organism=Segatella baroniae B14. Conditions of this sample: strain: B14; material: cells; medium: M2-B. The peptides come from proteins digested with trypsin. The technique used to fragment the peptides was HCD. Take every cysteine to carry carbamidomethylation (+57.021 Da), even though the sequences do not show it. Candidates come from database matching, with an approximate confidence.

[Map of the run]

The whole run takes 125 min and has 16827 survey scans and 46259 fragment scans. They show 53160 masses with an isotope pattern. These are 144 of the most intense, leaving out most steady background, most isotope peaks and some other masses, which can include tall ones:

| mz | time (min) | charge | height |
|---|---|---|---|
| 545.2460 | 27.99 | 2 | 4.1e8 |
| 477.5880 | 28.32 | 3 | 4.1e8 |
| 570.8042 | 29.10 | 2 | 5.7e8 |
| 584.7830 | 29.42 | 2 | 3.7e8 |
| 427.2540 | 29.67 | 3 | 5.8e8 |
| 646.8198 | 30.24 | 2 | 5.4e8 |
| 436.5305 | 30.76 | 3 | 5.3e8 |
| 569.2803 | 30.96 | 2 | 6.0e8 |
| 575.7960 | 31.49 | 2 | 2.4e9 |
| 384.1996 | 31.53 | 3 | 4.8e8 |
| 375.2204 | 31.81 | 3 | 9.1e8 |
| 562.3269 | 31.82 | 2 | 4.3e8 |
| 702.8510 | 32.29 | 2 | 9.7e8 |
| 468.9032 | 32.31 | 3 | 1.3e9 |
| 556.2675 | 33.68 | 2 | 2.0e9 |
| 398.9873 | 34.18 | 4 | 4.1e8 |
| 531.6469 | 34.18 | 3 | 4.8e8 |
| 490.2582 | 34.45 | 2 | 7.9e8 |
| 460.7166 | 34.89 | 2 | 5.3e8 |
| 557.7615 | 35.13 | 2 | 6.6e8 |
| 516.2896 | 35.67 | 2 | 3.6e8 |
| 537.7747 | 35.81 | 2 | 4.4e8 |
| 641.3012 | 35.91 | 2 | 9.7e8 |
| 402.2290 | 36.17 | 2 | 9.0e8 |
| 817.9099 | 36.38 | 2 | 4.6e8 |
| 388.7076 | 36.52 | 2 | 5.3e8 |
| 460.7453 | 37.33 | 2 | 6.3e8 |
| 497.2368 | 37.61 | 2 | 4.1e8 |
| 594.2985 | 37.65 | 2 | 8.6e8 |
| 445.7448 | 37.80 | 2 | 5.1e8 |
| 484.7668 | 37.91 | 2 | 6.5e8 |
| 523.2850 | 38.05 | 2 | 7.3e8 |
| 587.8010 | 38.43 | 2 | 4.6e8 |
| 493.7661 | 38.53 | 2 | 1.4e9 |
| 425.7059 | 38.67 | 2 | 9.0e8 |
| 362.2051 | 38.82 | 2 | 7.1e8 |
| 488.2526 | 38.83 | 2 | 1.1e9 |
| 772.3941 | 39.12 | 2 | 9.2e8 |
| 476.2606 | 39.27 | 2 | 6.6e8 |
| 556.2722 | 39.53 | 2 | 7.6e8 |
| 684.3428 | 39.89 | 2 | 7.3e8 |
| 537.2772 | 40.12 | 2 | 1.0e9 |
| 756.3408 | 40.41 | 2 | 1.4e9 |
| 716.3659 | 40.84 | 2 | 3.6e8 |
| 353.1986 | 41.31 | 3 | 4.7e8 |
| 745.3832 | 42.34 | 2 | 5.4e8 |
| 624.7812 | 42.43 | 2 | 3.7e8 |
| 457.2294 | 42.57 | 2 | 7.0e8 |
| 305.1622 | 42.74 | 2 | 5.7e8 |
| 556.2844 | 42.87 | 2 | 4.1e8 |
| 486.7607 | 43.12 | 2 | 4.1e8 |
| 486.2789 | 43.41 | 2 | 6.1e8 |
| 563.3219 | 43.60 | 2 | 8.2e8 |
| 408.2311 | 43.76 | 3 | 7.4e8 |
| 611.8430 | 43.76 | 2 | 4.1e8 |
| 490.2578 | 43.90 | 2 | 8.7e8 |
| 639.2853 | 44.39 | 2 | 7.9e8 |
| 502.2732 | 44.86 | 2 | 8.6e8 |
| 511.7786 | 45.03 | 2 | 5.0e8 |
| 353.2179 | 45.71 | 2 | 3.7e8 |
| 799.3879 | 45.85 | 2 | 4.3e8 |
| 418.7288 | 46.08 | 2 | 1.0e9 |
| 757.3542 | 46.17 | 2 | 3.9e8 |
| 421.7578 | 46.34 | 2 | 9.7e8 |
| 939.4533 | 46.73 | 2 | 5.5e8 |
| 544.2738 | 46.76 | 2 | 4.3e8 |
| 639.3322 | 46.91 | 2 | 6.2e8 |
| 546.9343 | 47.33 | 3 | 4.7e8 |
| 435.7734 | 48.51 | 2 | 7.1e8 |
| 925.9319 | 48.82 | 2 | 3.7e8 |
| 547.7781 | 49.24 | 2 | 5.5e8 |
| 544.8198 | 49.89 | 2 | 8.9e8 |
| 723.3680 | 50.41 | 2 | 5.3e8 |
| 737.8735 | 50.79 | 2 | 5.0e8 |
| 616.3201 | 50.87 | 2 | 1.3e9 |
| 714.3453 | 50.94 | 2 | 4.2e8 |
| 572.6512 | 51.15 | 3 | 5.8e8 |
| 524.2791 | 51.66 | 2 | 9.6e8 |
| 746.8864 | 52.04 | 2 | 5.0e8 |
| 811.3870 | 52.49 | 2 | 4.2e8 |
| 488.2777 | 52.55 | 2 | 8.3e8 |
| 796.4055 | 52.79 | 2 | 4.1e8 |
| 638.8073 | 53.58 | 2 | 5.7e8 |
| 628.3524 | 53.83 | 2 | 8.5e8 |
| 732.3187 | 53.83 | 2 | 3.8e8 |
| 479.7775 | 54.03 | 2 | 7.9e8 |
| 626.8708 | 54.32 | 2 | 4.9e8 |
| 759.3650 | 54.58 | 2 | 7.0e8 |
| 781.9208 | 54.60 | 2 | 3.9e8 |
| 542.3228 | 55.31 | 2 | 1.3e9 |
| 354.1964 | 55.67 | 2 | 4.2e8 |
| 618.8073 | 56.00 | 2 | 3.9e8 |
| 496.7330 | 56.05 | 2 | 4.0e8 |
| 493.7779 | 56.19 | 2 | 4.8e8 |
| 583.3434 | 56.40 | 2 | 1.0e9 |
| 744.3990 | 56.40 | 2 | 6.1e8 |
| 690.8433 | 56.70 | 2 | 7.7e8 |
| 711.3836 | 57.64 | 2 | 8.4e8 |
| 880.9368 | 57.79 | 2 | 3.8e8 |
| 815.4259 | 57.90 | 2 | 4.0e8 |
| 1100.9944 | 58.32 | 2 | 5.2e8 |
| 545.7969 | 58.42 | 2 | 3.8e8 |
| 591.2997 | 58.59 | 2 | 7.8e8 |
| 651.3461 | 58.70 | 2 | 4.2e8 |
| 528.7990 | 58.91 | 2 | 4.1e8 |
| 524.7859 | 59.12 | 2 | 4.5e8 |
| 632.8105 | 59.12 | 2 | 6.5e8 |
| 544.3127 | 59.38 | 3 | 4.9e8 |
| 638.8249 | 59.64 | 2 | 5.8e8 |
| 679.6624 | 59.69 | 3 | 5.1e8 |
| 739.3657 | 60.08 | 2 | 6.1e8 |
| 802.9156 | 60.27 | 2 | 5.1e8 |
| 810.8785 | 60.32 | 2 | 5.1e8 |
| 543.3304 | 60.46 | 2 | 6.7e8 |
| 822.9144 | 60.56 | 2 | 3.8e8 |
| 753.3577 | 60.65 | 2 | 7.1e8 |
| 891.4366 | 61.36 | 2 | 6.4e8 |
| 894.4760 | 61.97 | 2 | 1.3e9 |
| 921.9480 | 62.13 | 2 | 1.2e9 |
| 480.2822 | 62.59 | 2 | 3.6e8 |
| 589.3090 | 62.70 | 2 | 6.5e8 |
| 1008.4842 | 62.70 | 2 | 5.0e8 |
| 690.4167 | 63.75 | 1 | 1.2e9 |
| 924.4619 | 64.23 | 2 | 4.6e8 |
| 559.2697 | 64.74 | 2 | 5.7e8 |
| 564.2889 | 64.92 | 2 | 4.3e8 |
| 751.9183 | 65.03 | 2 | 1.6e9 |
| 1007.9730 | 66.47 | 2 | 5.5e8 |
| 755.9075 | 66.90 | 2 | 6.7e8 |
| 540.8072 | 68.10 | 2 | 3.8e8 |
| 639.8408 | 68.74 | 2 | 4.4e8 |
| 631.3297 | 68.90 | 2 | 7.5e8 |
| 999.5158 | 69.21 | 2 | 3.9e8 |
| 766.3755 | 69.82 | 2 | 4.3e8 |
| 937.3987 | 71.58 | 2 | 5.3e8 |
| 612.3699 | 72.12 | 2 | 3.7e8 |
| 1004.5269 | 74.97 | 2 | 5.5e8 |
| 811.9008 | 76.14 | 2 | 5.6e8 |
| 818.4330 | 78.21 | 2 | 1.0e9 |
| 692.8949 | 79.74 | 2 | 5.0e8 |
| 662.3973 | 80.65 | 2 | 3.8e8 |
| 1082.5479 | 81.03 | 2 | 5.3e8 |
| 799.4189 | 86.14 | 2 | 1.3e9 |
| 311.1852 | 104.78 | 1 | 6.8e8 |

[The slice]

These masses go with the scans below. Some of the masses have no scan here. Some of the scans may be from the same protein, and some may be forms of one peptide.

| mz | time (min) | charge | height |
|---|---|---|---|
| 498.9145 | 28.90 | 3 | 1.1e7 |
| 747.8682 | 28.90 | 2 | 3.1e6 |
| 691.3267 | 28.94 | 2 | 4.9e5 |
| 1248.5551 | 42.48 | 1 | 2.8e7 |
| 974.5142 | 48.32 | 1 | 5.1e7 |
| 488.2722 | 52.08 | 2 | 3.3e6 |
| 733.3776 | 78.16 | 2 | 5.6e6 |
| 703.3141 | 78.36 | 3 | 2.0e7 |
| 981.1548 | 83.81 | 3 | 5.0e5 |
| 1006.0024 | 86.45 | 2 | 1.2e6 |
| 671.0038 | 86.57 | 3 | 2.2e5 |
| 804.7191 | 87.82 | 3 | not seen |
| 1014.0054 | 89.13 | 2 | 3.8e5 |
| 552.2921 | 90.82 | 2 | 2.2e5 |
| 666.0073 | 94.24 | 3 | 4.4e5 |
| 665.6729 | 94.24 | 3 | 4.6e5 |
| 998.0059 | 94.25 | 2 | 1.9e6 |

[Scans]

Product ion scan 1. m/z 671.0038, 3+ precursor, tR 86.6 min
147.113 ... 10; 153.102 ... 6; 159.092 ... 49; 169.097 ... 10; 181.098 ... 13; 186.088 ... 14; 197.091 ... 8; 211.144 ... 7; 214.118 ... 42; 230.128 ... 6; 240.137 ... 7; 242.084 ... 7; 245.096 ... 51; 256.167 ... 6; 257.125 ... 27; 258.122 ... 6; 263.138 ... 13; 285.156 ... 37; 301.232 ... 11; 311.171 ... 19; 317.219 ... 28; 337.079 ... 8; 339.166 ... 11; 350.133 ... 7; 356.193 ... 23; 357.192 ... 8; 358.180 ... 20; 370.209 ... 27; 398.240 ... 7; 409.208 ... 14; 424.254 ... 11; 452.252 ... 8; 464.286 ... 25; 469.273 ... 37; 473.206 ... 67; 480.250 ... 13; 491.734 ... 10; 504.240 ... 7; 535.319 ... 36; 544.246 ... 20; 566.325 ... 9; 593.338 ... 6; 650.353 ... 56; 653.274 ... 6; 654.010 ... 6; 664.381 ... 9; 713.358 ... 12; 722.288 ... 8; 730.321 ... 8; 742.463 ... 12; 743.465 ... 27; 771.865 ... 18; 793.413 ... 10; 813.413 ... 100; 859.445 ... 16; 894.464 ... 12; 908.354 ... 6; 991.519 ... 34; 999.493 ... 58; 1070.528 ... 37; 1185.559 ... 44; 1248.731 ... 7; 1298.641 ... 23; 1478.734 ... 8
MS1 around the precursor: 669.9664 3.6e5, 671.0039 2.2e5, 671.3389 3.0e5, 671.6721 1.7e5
Candidates, best first:
1) VNAALPM(ox)IDAWYDAFGIK	99%
Source protein: Endopeptidase PepO (pepO, D8DW82, Segatella baroniae)
Matched peaks: y_1 = 147.11, y_3 = 317.22, y_4 = 464.29, y_5 = 535.32, y_6 = 650.35, y_7 = 813.41, y_8 = 999.49, y_9 = 1070.53, y_10 = 1185.56, y_11 = 1298.64, y_13++ = 771.87, b_2 = 214.12, b_3 = 285.16, b_4 = 356.19, b_5 = 469.27, b_6 = 566.33, b_7 = 713.36, y_8-NH3++ = 491.73, y_13-CH4SO = 1478.73, b_2-NH3 = 197.09, b_4-NH3 = 339.17, b_5-NH3 = 452.25, NA internal = 186.09, LP internal = 211.14, AW-CO internal = 230.13, PM(ox) internal = 245.10, AAL internal = 256.17, NAA internal = 257.13, AW internal = 258.12, YDA internal = 350.13, LPM(ox) internal = 358.18, NAAL internal = 370.21, PM(ox)ID internal = 473.21, PM(ox)IDA internal = 544.25, PM(ox)IDAW internal = 730.32, imm W = 159.09

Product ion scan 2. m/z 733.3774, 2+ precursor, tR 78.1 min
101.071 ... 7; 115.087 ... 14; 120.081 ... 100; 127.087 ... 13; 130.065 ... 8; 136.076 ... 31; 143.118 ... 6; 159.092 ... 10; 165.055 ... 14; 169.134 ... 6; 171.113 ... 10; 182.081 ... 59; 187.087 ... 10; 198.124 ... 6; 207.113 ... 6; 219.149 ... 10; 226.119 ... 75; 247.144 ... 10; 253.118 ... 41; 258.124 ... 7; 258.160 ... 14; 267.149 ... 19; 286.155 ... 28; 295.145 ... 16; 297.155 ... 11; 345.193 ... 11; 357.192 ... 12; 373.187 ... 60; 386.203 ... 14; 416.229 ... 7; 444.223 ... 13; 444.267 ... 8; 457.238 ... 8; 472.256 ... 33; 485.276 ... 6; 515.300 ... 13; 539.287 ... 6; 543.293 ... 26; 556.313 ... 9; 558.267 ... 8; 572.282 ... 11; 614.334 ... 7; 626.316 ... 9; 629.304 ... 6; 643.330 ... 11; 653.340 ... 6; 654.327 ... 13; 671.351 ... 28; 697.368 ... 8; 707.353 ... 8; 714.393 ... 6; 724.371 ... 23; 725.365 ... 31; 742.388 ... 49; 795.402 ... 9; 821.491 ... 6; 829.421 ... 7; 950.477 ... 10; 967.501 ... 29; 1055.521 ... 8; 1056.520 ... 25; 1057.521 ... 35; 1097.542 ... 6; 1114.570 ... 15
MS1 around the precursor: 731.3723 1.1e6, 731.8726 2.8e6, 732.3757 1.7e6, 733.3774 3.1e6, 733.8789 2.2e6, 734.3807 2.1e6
Candidates, best first:
1) VWASNIAPQFVAY	99%
Source protein: Endopeptidase PepO (pepO, D8DW82, Segatella baroniae)
Matched peaks: y_1 = 182.08, y_2 = 253.12, y_6 = 724.37, y_7 = 795.40, b_2 = 286.16, b_3 = 357.19, b_4 = 444.22, b_5 = 558.27, b_6 = 671.35, b_7 = 742.39, b_9 = 967.50, b_10 = 1114.57, b_6-H2O = 653.34, b_6-NH3 = 654.33, b_7-NH3 = 725.37, b_9-NH3 = 950.48, b_10-NH3 = 1097.54, a_2 = 258.16, a_4 = 416.23, a_7 = 714.39, VA-CO internal = 143.12, VA internal = 171.11, PQ-CO internal = 198.12, FV-CO internal = 219.15, PQ internal = 226.12, FV internal = 247.14, WA internal = 258.12, APQ internal = 297.16, PQF internal = 373.19, ASNI internal = 386.20, PQFV internal = 472.26, PQFVA internal = 543.29, imm Q = 101.07, imm F = 120.08, imm Y = 136.08, imm W = 159.09

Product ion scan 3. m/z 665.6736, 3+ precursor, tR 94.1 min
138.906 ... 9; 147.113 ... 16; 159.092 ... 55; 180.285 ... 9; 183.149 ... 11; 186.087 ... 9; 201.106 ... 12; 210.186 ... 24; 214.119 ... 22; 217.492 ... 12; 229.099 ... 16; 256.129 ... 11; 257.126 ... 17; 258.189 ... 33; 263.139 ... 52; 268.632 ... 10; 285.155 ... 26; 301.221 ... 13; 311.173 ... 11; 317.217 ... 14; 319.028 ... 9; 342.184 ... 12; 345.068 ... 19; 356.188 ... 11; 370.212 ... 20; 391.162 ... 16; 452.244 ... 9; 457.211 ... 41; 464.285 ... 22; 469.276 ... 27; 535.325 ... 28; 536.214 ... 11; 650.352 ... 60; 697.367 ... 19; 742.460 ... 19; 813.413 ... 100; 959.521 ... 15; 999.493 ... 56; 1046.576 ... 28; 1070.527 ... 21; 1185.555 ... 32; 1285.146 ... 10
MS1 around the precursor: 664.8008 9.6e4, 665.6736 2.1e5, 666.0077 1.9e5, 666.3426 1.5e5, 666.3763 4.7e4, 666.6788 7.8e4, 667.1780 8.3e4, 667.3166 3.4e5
Compared with scan 1, this peptide measures about 15.99 Da lighter. Recurring here: that scan's y_3, y_4, y_5, y_6, y_7, y_8, y_9 and y_10. Shifted by that mass: scan 1's b_7 to 697.37.
Candidates, best first:
1) VNAALPMIDAWYDAFGIK	99%
Source protein: Endopeptidase PepO (pepO, D8DW82, Segatella baroniae)
Matched peaks: y_1 = 147.11, y_3 = 317.22, y_4 = 464.29, y_5 = 535.33, y_6 = 650.35, y_7 = 813.41, y_8 = 999.49, y_9 = 1070.53, y_10 = 1185.56, b_2 = 214.12, b_3 = 285.16, b_4 = 356.19, b_5 = 469.28, b_7 = 697.37, b_5-NH3 = 452.24, NA internal = 186.09, PM-CO internal = 201.11, PM internal = 229.10, NAA internal = 257.13, LPM internal = 342.18, DAFG internal = 391.16, PMID internal = 457.21, DAWY internal = 536.21, imm W = 159.09

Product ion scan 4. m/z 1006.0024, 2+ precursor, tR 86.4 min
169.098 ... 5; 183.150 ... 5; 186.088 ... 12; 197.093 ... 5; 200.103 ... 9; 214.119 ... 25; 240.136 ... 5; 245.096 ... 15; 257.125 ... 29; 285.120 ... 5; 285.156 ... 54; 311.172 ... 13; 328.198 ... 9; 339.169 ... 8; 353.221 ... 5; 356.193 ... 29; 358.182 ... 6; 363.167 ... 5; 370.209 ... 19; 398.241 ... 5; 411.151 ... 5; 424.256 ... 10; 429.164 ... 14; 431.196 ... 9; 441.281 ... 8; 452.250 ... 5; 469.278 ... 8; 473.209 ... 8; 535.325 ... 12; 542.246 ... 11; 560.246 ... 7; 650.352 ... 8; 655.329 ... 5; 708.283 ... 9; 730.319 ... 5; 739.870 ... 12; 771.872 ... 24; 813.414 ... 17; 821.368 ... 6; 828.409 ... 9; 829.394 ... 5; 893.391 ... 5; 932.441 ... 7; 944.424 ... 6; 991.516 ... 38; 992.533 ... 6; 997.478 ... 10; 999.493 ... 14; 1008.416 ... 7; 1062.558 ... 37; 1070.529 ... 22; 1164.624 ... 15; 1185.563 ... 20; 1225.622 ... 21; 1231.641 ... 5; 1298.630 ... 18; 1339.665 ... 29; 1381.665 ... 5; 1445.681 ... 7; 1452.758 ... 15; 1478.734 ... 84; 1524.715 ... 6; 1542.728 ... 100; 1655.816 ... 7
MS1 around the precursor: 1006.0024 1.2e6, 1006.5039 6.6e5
The same neutral mass as scan 1, at another charge and at about the same time. Shared peaks include scan 1's y_5, y_6, y_7, y_8, y_9, y_10, y_11 and y_13++.
Candidates, best first:
1) VNAALPM(ox)IDAWYDAFGIK	99%
Source protein: Endopeptidase PepO (pepO, D8DW82, Segatella baroniae)
Matched peaks: y_5 = 535.33, y_6 = 650.35, y_7 = 813.41, y_8 = 999.49, y_9 = 1070.53, y_10 = 1185.56, y_11 = 1298.63, y_12 = 1445.68, y_13 = 1542.73, y_13++ = 771.87, y_14 = 1655.82, y_14++ = 828.41, b_2 = 214.12, b_3 = 285.16, b_4 = 356.19, b_5 = 469.28, y_13-CH4SO = 1478.73, y_13-H2O = 1524.72, y_13-CH4SO++ = 739.87, b_2-NH3 = 197.09, b_4-NH3 = 339.17, b_5-NH3 = 452.25, a_4 = 328.20, a_5 = 441.28, NA internal = 186.09, PM(ox) internal = 245.10, NAA internal = 257.13, AALP internal = 353.22, LPM(ox) internal = 358.18, NAAL internal = 370.21, PM(ox)ID internal = 473.21, PM(ox)IDAW internal = 730.32

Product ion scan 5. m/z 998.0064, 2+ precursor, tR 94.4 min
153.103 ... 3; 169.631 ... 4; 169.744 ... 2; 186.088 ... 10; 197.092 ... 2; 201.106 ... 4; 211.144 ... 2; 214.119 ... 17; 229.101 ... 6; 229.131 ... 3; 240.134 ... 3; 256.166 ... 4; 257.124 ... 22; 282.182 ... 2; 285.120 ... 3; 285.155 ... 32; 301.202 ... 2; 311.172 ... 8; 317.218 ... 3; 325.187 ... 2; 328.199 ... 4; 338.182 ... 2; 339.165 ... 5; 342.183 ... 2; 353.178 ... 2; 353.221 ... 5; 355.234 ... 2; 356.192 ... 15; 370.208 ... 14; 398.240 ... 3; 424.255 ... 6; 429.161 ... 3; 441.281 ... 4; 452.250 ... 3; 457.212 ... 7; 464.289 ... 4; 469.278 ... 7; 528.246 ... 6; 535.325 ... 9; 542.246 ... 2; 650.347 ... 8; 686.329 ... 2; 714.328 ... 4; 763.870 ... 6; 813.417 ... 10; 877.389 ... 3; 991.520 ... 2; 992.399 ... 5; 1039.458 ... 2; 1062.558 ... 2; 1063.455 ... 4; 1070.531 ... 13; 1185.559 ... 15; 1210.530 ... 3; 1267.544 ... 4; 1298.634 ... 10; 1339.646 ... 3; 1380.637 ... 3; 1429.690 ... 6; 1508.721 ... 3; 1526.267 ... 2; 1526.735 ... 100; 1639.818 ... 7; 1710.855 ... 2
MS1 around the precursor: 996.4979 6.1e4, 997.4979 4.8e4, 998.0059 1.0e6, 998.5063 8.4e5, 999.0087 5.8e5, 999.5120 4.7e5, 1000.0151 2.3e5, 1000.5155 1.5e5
The same neutral mass as scan 3, in a different charge state and at about the same time. Recurring here: scan 3's b_5, y_3, y_4, y_5, y_6, y_7, y_9 and y_10.
Candidates, best first:
1) VNAALPMIDAWYDAFGIK	99%
Source protein: Endopeptidase PepO (pepO, D8DW82, Segatella baroniae)
Matched peaks: y_3 = 317.22, y_4 = 464.29, y_5 = 535.33, y_6 = 650.35, y_7 = 813.42, y_9 = 1070.53, y_10 = 1185.56, y_11 = 1298.63, y_12 = 1429.69, y_13 = 1526.74, y_13++ = 763.87, y_14 = 1639.82, y_15 = 1710.86, b_2 = 214.12, b_3 = 285.16, b_4 = 356.19, b_5 = 469.28, y_13-H2O = 1508.72, b_2-NH3 = 197.09, b_4-H2O = 338.18, b_4-NH3 = 339.17, b_5-NH3 = 452.25, a_4 = 328.20, a_5 = 441.28, NA internal = 186.09, PM-CO internal = 201.11, LP internal = 211.14, PM internal = 229.10, AAL internal = 256.17, NAA internal = 257.12, ALP internal = 282.18, LPM internal = 342.18, AALP internal = 353.22, NAAL internal = 370.21, PMID internal = 457.21, PMIDA internal = 528.25, PMIDAW internal = 714.33

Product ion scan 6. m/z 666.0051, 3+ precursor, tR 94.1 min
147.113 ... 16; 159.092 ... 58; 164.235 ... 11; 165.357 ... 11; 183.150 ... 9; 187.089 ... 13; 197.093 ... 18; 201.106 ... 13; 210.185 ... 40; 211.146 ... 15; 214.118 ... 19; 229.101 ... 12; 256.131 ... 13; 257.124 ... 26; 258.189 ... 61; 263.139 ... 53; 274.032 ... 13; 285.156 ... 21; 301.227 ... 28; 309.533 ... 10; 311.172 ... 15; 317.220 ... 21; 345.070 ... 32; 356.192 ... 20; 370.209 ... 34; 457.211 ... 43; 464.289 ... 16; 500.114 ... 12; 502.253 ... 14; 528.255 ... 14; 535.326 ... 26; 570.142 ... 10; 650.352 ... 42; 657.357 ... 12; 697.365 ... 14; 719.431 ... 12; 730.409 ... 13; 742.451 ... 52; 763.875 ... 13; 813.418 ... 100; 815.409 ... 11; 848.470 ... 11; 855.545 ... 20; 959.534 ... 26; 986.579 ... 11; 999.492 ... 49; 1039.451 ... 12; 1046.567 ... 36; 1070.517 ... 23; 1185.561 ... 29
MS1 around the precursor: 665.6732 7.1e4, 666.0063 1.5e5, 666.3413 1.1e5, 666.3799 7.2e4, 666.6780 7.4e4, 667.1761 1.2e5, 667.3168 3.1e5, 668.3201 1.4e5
Candidates, best first:
1) VNAALPMIDAWYDAFGIK picked at isotope +1	99%
Source protein: Endopeptidase PepO (pepO, D8DW82, Segatella baroniae)
Matched peaks: y_1 = 147.11, y_3 = 317.22, y_4 = 464.29, y_5 = 535.33, y_6 = 650.35, y_7 = 813.42, y_8 = 999.49, y_10 = 1185.56, y_13++ = 763.88, b_2 = 214.12, b_3 = 285.16, b_4 = 356.19, b_7 = 697.37, b_2-NH3 = 197.09, LP-CO internal = 183.15, PM-CO internal = 201.11, LP internal = 211.15, PM internal = 229.10, NAA internal = 257.12, NAAL internal = 370.21, PMID internal = 457.21, imm W = 159.09

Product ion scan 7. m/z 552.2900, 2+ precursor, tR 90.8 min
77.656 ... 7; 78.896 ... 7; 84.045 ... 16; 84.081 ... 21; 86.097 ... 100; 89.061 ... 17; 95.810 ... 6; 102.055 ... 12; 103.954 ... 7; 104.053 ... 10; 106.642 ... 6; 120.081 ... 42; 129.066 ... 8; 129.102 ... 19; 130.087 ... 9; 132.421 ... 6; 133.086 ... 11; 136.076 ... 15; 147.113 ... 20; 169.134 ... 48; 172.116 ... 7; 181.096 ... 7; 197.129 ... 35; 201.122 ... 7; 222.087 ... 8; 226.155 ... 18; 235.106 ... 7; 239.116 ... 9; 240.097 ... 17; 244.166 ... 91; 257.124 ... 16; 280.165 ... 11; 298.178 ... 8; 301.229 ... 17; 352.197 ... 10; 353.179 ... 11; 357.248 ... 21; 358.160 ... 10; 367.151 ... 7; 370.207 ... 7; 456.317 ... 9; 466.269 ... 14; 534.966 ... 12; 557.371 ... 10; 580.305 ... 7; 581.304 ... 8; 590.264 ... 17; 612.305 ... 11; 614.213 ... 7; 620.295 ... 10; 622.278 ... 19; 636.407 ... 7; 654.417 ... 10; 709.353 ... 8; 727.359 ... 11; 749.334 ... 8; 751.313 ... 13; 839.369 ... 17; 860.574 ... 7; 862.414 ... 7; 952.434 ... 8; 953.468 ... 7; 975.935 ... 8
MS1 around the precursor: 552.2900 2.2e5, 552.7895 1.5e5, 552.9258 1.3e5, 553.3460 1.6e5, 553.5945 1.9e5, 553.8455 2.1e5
Candidates, best first: no reliable match

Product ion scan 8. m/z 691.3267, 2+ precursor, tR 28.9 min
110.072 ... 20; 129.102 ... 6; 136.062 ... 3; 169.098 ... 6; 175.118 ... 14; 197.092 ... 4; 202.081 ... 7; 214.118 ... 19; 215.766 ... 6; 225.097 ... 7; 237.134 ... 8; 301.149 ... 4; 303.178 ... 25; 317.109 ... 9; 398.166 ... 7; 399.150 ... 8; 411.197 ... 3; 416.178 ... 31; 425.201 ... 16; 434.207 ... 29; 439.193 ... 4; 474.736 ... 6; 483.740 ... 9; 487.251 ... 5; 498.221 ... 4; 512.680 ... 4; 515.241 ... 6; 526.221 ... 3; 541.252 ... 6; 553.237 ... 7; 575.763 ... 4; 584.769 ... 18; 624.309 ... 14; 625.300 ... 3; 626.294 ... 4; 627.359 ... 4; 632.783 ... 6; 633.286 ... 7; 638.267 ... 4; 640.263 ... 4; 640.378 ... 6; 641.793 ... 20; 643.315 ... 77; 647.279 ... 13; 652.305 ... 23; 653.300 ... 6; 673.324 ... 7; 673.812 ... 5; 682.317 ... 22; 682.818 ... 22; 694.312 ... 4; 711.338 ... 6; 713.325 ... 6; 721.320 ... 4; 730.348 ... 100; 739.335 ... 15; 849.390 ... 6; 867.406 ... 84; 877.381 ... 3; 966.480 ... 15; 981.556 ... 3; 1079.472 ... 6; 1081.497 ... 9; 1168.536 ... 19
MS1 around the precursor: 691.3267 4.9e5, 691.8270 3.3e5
Candidates, best first:
1) VNSDVHSPNEQR	99%
Source protein: Endopeptidase PepO (pepO, D8DW82, Segatella baroniae)
Matched peaks: y_1 = 175.12, y_2 = 303.18, y_5 = 643.32, y_6 = 730.35, y_7 = 867.41, y_7++ = 434.21, y_8 = 966.48, y_8++ = 483.74, y_9 = 1081.50, y_9++ = 541.25, y_10 = 1168.54, y_10++ = 584.77, y_11++ = 641.79, b_2 = 214.12, b_3 = 301.15, b_4 = 416.18, b_5 = 515.24, b_6 = 652.31, b_7 = 739.34, b_10 = 1079.47, y_5-H2O = 625.30, y_5-NH3 = 626.29, y_6-NH3 = 713.33, y_7-H2O = 849.39, y_7-H2O++ = 425.20, y_8-H2O++ = 474.74, y_10-H2O++ = 575.76, y_11-H2O++ = 632.78, y_11-NH3++ = 633.29, b_2-NH3 = 197.09, b_4-H2O = 398.17, b_4-NH3 = 399.15, b_5-NH3 = 498.22, b_7-H2O = 721.32, a_5 = 487.25, a_6 = 624.31, a_7 = 711.34, precursor-H2O++ = 682.32, precursor-NH3++ = 682.82, NS internal = 202.08, HS internal = 225.10, VH internal = 237.13, NSD internal = 317.11, SDVH internal = 439.19, imm H = 110.07

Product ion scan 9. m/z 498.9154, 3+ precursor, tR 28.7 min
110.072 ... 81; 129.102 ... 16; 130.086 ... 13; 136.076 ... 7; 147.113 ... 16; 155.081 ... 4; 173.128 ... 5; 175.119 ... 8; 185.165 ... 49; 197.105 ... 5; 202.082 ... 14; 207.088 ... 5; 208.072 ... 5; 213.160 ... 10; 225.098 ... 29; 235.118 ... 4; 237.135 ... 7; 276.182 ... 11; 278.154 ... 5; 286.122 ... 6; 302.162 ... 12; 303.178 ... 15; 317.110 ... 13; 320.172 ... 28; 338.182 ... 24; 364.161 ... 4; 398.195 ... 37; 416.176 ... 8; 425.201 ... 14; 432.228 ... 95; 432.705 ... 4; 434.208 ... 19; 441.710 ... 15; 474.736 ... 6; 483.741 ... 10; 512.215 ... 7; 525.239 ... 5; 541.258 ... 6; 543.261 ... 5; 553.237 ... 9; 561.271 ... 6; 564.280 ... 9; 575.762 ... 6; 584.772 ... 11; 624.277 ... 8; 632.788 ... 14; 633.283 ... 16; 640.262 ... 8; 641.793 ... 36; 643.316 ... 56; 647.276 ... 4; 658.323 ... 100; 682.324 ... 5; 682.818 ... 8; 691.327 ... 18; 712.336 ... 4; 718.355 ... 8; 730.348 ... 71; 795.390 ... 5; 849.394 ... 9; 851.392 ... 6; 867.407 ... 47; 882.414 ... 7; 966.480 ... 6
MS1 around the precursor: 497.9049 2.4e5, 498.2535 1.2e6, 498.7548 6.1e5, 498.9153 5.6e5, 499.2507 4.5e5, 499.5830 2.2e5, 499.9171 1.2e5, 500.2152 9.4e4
Relative to scan 8, this peptide measures about 113.09 Da heavier. Recurring here: that scan's y_6, y_7, y_7++, y_8, y_8++, y_9++, y_10++ and y_11++.
Candidates, best first:
1) IVNSDVHSPNEQR	99%
Source protein: Endopeptidase PepO (pepO, D8DW82, Segatella baroniae)
Matched peaks: y_1 = 175.12, y_2 = 303.18, y_5 = 643.32, y_6 = 730.35, y_7 = 867.41, y_7++ = 434.21, y_8 = 966.48, y_8++ = 483.74, y_9++ = 541.26, y_10++ = 584.77, y_11++ = 641.79, y_12++ = 691.33, b_2 = 213.16, y_6-H2O = 712.34, y_7-H2O = 849.39, y_7-H2O++ = 425.20, y_8-H2O++ = 474.74, y_10-H2O++ = 575.76, y_11-H2O++ = 632.79, y_11-NH3++ = 633.28, y_12-H2O++ = 682.32, y_12-NH3++ = 682.82, a_2 = 185.17, HS-CO internal = 197.11, NS internal = 202.08, HS-H2O internal = 207.09, HS internal = 225.10, VH internal = 237.14, NSD internal = 317.11, VNSD internal = 416.18, imm H = 110.07

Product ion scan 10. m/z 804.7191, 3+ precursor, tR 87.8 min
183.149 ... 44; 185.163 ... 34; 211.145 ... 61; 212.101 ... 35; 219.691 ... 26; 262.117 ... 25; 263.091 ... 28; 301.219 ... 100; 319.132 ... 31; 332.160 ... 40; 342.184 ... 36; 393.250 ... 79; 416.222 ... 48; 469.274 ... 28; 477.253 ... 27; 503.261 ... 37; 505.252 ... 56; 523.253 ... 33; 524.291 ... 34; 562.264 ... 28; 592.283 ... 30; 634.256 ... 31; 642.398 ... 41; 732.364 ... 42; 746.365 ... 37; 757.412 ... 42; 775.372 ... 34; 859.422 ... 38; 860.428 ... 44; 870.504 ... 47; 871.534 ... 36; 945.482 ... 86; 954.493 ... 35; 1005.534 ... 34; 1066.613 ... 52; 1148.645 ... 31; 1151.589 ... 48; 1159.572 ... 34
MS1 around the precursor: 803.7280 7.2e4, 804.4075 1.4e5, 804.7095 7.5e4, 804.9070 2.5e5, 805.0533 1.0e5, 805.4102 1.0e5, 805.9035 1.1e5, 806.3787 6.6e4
Candidates, best first: unassigned

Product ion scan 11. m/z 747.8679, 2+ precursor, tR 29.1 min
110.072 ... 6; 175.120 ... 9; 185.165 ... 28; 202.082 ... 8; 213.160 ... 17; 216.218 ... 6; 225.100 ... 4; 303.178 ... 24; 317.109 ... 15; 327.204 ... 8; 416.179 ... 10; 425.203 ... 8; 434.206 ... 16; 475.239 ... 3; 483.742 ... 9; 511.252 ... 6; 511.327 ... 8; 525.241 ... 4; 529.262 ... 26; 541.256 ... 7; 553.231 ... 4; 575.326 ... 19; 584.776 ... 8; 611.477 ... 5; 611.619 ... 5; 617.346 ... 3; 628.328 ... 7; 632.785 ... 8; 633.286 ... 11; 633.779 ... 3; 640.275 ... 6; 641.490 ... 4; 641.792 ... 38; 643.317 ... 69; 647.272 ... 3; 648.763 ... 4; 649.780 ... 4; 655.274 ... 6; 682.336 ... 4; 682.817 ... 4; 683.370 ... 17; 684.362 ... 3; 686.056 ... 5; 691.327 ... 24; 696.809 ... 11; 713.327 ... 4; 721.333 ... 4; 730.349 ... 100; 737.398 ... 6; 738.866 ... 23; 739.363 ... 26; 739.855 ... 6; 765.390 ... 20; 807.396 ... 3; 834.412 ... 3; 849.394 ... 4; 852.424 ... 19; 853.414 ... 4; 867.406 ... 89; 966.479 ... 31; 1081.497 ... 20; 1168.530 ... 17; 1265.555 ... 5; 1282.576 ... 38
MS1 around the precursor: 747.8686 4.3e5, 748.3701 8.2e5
Same neutral mass as scan 9, at another charge and at about the same time. The peaks in common include scan 9's y_7, y_7++, y_8, y_8++, y_9++, y_10++, y_11++ and y_12++.
Candidates, best first:
1) IVNSDVHSPNEQR	99%
Source protein: Endopeptidase PepO (pepO, D8DW82, Segatella baroniae)
Matched peaks: y_1 = 175.12, y_2 = 303.18, y_5 = 643.32, y_6 = 730.35, y_7 = 867.41, y_7++ = 434.21, y_8 = 966.48, y_8++ = 483.74, y_9 = 1081.50, y_9++ = 541.26, y_10 = 1168.53, y_10++ = 584.78, y_11 = 1282.58, y_11++ = 641.79, y_12++ = 691.33, b_2 = 213.16, b_3 = 327.20, b_5 = 529.26, b_6 = 628.33, b_7 = 765.39, b_8 = 852.42, b_9++ = 475.24, y_6-NH3 = 713.33, y_7-H2O = 849.39, y_7-H2O++ = 425.20, y_11-NH3 = 1265.56, y_11-H2O++ = 632.79, y_11-NH3++ = 633.29, y_12-NH3++ = 682.82, b_5-H2O = 511.25, b_8-H2O = 834.41, a_2 = 185.17, a_7 = 737.40, precursor-H2O++ = 738.87, precursor-NH3++ = 739.36, NS internal = 202.08, HS internal = 225.10, NSD internal = 317.11, VNSD internal = 416.18, imm H = 110.07

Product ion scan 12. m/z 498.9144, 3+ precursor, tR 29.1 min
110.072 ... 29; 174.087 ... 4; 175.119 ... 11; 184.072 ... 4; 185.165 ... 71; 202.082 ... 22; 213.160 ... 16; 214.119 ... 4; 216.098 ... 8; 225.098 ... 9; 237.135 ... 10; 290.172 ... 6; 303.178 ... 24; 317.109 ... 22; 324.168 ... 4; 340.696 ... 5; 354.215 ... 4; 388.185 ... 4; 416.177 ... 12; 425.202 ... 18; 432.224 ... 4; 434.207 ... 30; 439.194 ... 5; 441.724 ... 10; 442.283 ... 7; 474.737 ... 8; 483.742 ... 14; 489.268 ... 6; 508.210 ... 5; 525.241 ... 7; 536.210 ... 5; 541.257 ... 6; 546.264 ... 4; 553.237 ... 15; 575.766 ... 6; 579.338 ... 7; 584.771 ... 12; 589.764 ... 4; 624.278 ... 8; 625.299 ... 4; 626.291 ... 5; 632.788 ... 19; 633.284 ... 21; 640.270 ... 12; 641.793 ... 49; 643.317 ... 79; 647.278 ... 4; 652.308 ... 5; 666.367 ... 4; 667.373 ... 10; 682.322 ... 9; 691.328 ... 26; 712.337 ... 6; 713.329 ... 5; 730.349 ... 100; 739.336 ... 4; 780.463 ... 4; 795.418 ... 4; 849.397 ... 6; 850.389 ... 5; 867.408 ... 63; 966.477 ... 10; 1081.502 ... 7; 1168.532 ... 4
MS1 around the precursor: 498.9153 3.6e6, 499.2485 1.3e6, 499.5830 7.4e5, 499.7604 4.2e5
The same neutral mass as scan 11, at another charge and at about the same time. The peaks in common include that scan's y_8, y_8++, y_9, y_9++, y_10, y_10++, y_11++ and y_12++.
Candidates, best first:
1) IVNSDVHSPNEQR	99%
Source protein: Endopeptidase PepO (pepO, D8DW82, Segatella baroniae)
Matched peaks: y_1 = 175.12, y_2 = 303.18, y_3 = 432.22, y_4 = 546.26, y_5 = 643.32, y_6 = 730.35, y_7 = 867.41, y_7++ = 434.21, y_8 = 966.48, y_8++ = 483.74, y_9 = 1081.50, y_9++ = 541.26, y_10 = 1168.53, y_10++ = 584.77, y_11++ = 641.79, y_12++ = 691.33, b_2 = 213.16, y_5-NH3 = 626.29, y_6-H2O = 712.34, y_6-NH3 = 713.33, y_7-H2O = 849.40, y_7-NH3 = 850.39, y_7-H2O++ = 425.20, y_8-H2O++ = 474.74, y_10-H2O++ = 575.77, y_11-H2O++ = 632.79, y_11-NH3++ = 633.28, y_12-H2O++ = 682.32, a_2 = 185.17, NS-CO internal = 174.09, NS-H2O internal = 184.07, NS internal = 202.08, VN internal = 214.12, HS internal = 225.10, VH internal = 237.14, NSD internal = 317.11, VHS internal = 324.17, VNSD internal = 416.18, SDVH internal = 439.19, imm H = 110.07

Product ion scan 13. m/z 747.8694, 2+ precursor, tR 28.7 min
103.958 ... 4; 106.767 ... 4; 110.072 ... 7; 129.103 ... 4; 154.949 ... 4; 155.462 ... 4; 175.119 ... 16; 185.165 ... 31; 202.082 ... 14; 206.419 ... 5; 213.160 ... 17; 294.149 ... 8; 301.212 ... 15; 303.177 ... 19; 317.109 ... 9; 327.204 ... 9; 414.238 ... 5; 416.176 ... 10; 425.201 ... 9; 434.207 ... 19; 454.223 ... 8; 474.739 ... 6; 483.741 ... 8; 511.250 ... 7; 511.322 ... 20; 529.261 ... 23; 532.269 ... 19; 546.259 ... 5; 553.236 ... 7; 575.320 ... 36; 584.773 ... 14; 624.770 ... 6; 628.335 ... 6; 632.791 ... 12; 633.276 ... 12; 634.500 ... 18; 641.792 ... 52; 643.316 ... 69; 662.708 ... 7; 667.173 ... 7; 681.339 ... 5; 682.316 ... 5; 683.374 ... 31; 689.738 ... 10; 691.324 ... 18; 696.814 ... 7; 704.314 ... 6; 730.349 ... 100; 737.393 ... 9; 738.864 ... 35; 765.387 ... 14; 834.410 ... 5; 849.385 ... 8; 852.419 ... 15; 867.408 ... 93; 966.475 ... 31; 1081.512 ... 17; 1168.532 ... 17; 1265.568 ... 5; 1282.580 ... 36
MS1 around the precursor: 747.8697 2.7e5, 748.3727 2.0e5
The same neutral mass as scan 9, at another charge and at about the same time. Shared peaks include scan 9's y_6, y_7, y_7++, y_8, y_8++, y_10++, y_11++ and y_12++.
Candidates, best first:
1) IVNSDVHSPNEQR	99%
Source protein: Endopeptidase PepO (pepO, D8DW82, Segatella baroniae)
Matched peaks: y_1 = 175.12, y_2 = 303.18, y_4 = 546.26, y_5 = 643.32, y_6 = 730.35, y_7 = 867.41, y_7++ = 434.21, y_8 = 966.48, y_8++ = 483.74, y_9 = 1081.51, y_10 = 1168.53, y_10++ = 584.77, y_11 = 1282.58, y_11++ = 641.79, y_12++ = 691.32, b_2 = 213.16, b_3 = 327.20, b_4 = 414.24, b_5 = 529.26, b_6 = 628.34, b_7 = 765.39, b_8 = 852.42, b_10++ = 532.27, y_7-H2O++ = 425.20, y_8-H2O++ = 474.74, y_11-NH3 = 1265.57, y_11-H2O++ = 632.79, y_11-NH3++ = 633.28, y_12-H2O++ = 682.32, b_5-H2O = 511.25, b_8-H2O = 834.41, a_2 = 185.17, a_7 = 737.39, precursor-H2O++ = 738.86, NS internal = 202.08, NSD internal = 317.11, VNSD internal = 416.18, imm H = 110.07

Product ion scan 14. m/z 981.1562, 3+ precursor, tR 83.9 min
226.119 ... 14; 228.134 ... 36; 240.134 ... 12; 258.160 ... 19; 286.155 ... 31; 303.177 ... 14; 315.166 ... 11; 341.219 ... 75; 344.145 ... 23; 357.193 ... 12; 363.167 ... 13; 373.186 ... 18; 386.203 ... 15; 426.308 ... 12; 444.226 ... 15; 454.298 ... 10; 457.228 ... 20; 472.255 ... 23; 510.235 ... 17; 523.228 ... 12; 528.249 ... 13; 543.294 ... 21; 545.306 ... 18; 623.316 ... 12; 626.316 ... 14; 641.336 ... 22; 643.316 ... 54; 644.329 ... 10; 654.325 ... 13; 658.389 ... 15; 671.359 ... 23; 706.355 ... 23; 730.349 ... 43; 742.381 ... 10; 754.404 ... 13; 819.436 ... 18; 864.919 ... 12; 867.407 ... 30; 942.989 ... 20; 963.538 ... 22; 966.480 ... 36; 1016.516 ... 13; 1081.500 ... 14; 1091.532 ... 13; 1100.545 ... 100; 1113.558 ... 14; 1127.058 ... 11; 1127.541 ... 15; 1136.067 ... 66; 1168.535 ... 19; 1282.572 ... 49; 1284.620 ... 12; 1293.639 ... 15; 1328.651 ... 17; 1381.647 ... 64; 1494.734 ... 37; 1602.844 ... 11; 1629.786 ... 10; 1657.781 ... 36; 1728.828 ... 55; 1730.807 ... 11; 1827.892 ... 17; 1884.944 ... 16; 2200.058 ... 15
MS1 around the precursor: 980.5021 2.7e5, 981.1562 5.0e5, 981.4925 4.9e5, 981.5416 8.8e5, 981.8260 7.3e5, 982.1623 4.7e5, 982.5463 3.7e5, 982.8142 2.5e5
Relative to scan 9, the neutral mass is about 1446.72 Da heavier. Recurring here: scan 9's y_2, y_5, y_6, y_7 and y_8.
Candidates, best first:
1) VWASNIAPQFVAYIVNSDVHSPNEQR	99%
Source protein: Endopeptidase PepO (pepO, D8DW82, Segatella baroniae)
Matched peaks: y_2 = 303.18, y_5 = 643.32, y_6 = 730.35, y_7 = 867.41, y_8 = 966.48, y_9 = 1081.50, y_10 = 1168.54, y_11 = 1282.57, y_12 = 1381.65, y_13 = 1494.73, y_14 = 1657.78, y_15 = 1728.83, y_15++ = 864.92, y_16 = 1827.89, y_19 = 2200.06, y_19++ = 1100.55, y_20++ = 1136.07, y_24++ = 1328.65, b_2 = 286.16, b_3 = 357.19, b_4 = 444.23, b_6 = 671.36, b_7 = 742.38, y_4-H2O = 528.25, y_19-H2O++ = 1091.53, y_20-H2O++ = 1127.06, y_20-NH3++ = 1127.54, y_23-NH3++ = 1284.62, b_6-NH3 = 654.33, a_2 = 258.16, PQ internal = 226.12, NI internal = 228.13, SNI internal = 315.17, PQF internal = 373.19, ASNI internal = 386.20, PQFV internal = 472.26, PQFVA internal = 543.29, PQFVAY internal = 706.36

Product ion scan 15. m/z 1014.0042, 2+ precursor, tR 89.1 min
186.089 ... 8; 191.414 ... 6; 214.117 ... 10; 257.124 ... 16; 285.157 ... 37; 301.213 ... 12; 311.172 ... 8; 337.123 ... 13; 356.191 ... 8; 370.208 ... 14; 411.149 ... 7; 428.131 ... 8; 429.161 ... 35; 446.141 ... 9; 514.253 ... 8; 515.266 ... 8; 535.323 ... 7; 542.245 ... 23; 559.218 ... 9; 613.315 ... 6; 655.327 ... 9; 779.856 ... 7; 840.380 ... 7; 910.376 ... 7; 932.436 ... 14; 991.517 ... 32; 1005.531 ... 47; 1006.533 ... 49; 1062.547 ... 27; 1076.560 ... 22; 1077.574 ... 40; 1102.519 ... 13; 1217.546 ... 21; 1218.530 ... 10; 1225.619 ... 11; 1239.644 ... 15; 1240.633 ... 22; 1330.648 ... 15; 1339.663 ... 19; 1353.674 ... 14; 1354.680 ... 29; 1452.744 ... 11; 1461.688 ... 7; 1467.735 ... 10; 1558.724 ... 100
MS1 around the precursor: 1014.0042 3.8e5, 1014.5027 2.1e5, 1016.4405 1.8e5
Relative to scan 3, this peptide measures about 31.99 Da heavier. Recurring here: that scan's b_2, b_3, b_4 and y_5. Moved by the same mass: scan 3's y_9 to 1102.52, y_10 to 1217.55.
Candidates, best first:
1) VNAALPMIDAW(diox)YDAFGIK	85%
Source protein: Endopeptidase PepO (pepO, D8DW82, Segatella baroniae)
Matched peaks: y_5 = 535.32, y_9 = 1102.52, y_10 = 1217.55, y_11 = 1330.65, y_12 = 1461.69, y_13 = 1558.72, y_13++ = 779.86, b_2 = 214.12, b_3 = 285.16, b_4 = 356.19, NAA internal = 257.12, NAAL internal = 370.21

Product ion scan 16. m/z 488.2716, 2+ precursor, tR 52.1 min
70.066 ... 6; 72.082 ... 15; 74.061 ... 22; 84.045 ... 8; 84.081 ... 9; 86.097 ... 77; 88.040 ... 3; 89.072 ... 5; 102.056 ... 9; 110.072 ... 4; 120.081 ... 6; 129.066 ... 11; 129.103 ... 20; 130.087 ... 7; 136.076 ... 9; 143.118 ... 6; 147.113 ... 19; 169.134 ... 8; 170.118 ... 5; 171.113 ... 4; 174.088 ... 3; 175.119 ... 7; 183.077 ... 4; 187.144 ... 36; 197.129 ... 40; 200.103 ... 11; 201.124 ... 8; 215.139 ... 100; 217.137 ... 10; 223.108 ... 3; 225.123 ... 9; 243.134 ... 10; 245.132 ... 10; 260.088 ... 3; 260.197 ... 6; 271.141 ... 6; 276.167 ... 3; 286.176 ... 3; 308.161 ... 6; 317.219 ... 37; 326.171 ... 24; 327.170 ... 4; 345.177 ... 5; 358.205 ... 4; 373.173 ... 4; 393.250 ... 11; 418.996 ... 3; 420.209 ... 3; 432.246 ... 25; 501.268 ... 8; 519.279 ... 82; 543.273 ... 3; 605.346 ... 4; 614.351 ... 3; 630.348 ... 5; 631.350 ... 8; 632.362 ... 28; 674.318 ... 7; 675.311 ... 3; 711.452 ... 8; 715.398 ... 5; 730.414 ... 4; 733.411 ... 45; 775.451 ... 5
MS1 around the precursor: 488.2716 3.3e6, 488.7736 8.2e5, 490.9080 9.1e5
Candidates, best first: none found

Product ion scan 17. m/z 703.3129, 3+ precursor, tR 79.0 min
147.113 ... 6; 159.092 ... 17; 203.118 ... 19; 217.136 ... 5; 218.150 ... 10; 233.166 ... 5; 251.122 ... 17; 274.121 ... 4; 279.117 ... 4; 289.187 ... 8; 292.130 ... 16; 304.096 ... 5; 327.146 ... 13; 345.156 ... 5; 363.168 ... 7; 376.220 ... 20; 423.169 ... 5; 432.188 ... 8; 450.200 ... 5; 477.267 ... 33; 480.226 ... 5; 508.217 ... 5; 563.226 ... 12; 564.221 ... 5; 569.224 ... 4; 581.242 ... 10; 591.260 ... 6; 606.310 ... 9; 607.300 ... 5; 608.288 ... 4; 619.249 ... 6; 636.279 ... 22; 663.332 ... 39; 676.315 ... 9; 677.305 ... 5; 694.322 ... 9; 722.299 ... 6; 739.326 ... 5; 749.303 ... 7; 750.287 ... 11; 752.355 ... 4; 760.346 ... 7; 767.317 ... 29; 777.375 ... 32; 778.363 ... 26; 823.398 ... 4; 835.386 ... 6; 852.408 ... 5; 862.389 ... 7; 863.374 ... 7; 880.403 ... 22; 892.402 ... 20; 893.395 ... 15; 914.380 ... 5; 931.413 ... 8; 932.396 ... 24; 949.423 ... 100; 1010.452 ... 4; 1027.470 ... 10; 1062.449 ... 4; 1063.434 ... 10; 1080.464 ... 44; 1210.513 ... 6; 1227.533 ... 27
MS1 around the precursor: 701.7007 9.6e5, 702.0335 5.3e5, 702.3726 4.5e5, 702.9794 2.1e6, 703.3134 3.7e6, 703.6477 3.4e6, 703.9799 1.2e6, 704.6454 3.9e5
Candidates, best first: none found
Part of the spectrum fits: WSAYQMLFMGDNGETSAAK (3+, m/z 702.98): y_1 = 147.11, y_2 = 218.15, b_2 = 274.12, y_3 = 289.19, b_3 = 345.16, y_4 = 376.22, y_5 = 477.27, b_4 = 508.22, y_6 = 606.31, b_5 = 636.28, y_7 = 663.33, b_6 = 767.32, y_8 = 777.38, b_7 = 880.40, y_9 = 892.40, y_10 = 949.42, b_8 = 1027.47, y_11 = 1080.46, y_12 = 1227.53

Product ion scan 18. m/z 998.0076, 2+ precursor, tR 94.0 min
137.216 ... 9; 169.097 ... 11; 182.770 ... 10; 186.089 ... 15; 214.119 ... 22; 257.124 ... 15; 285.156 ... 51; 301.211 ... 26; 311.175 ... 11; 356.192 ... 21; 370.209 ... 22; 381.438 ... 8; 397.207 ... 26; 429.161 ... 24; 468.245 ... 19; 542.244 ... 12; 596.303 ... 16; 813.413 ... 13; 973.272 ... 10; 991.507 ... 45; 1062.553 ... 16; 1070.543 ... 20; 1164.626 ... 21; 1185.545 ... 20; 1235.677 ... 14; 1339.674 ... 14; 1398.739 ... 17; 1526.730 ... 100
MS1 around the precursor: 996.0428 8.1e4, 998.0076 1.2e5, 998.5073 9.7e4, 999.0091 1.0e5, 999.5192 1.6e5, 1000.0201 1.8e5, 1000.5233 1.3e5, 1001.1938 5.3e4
The same neutral mass as scan 3, in a different charge state and at about the same time. Recurring here: scan 3's b_2, b_3, b_4, y_7, y_9 and y_10.
Candidates, best first:
1) VNAALPMIDAWYDAFGIK	90%
Source protein: Endopeptidase PepO (pepO, D8DW82, Segatella baroniae)
Matched peaks: y_7 = 813.41, y_9 = 1070.54, y_10 = 1185.55, y_13 = 1526.73, b_2 = 214.12, b_3 = 285.16, b_4 = 356.19, NA internal = 186.09, NAA internal = 257.12, NAAL internal = 370.21

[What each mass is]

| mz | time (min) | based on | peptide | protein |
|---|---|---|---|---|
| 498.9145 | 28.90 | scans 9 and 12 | IVNSDVHSPNEQR | pepO |
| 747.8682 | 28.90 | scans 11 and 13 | IVNSDVHSPNEQR | pepO |
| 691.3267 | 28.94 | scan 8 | VNSDVHSPNEQR | pepO |
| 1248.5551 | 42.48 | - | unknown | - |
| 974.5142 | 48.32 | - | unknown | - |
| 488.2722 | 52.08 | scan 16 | unknown | - |
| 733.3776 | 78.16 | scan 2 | VWASNIAPQFVAY | pepO |
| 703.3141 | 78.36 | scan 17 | unknown | - |
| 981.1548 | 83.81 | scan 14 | VWASNIAPQFVAYIVNSDVHSPNEQR | pepO |
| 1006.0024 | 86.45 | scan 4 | VNAALPM(ox)IDAWYDAFGIK | pepO |
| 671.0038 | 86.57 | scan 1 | VNAALPM(ox)IDAWYDAFGIK | pepO |
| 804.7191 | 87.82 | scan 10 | unknown | - |
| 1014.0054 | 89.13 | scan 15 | VNAALPMIDAW(diox)YDAFGIK | pepO |
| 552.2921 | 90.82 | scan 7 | unknown | - |
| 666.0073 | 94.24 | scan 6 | VNAALPMIDAWYDAFGIK picked at isotope +1 | pepO |
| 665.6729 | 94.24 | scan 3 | VNAALPMIDAWYDAFGIK | pepO |
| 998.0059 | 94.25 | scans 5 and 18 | VNAALPMIDAWYDAFGIK | pepO |

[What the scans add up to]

- Scans 1, 2, 3, 4, 5, 6, 8, 9, 11, 12, 13, 14, 15 and 18: 5 peptides of Endopeptidase PepO (pepO, D8DW82, Segatella baroniae). These scans cover residues 617-660 of its 676 residues.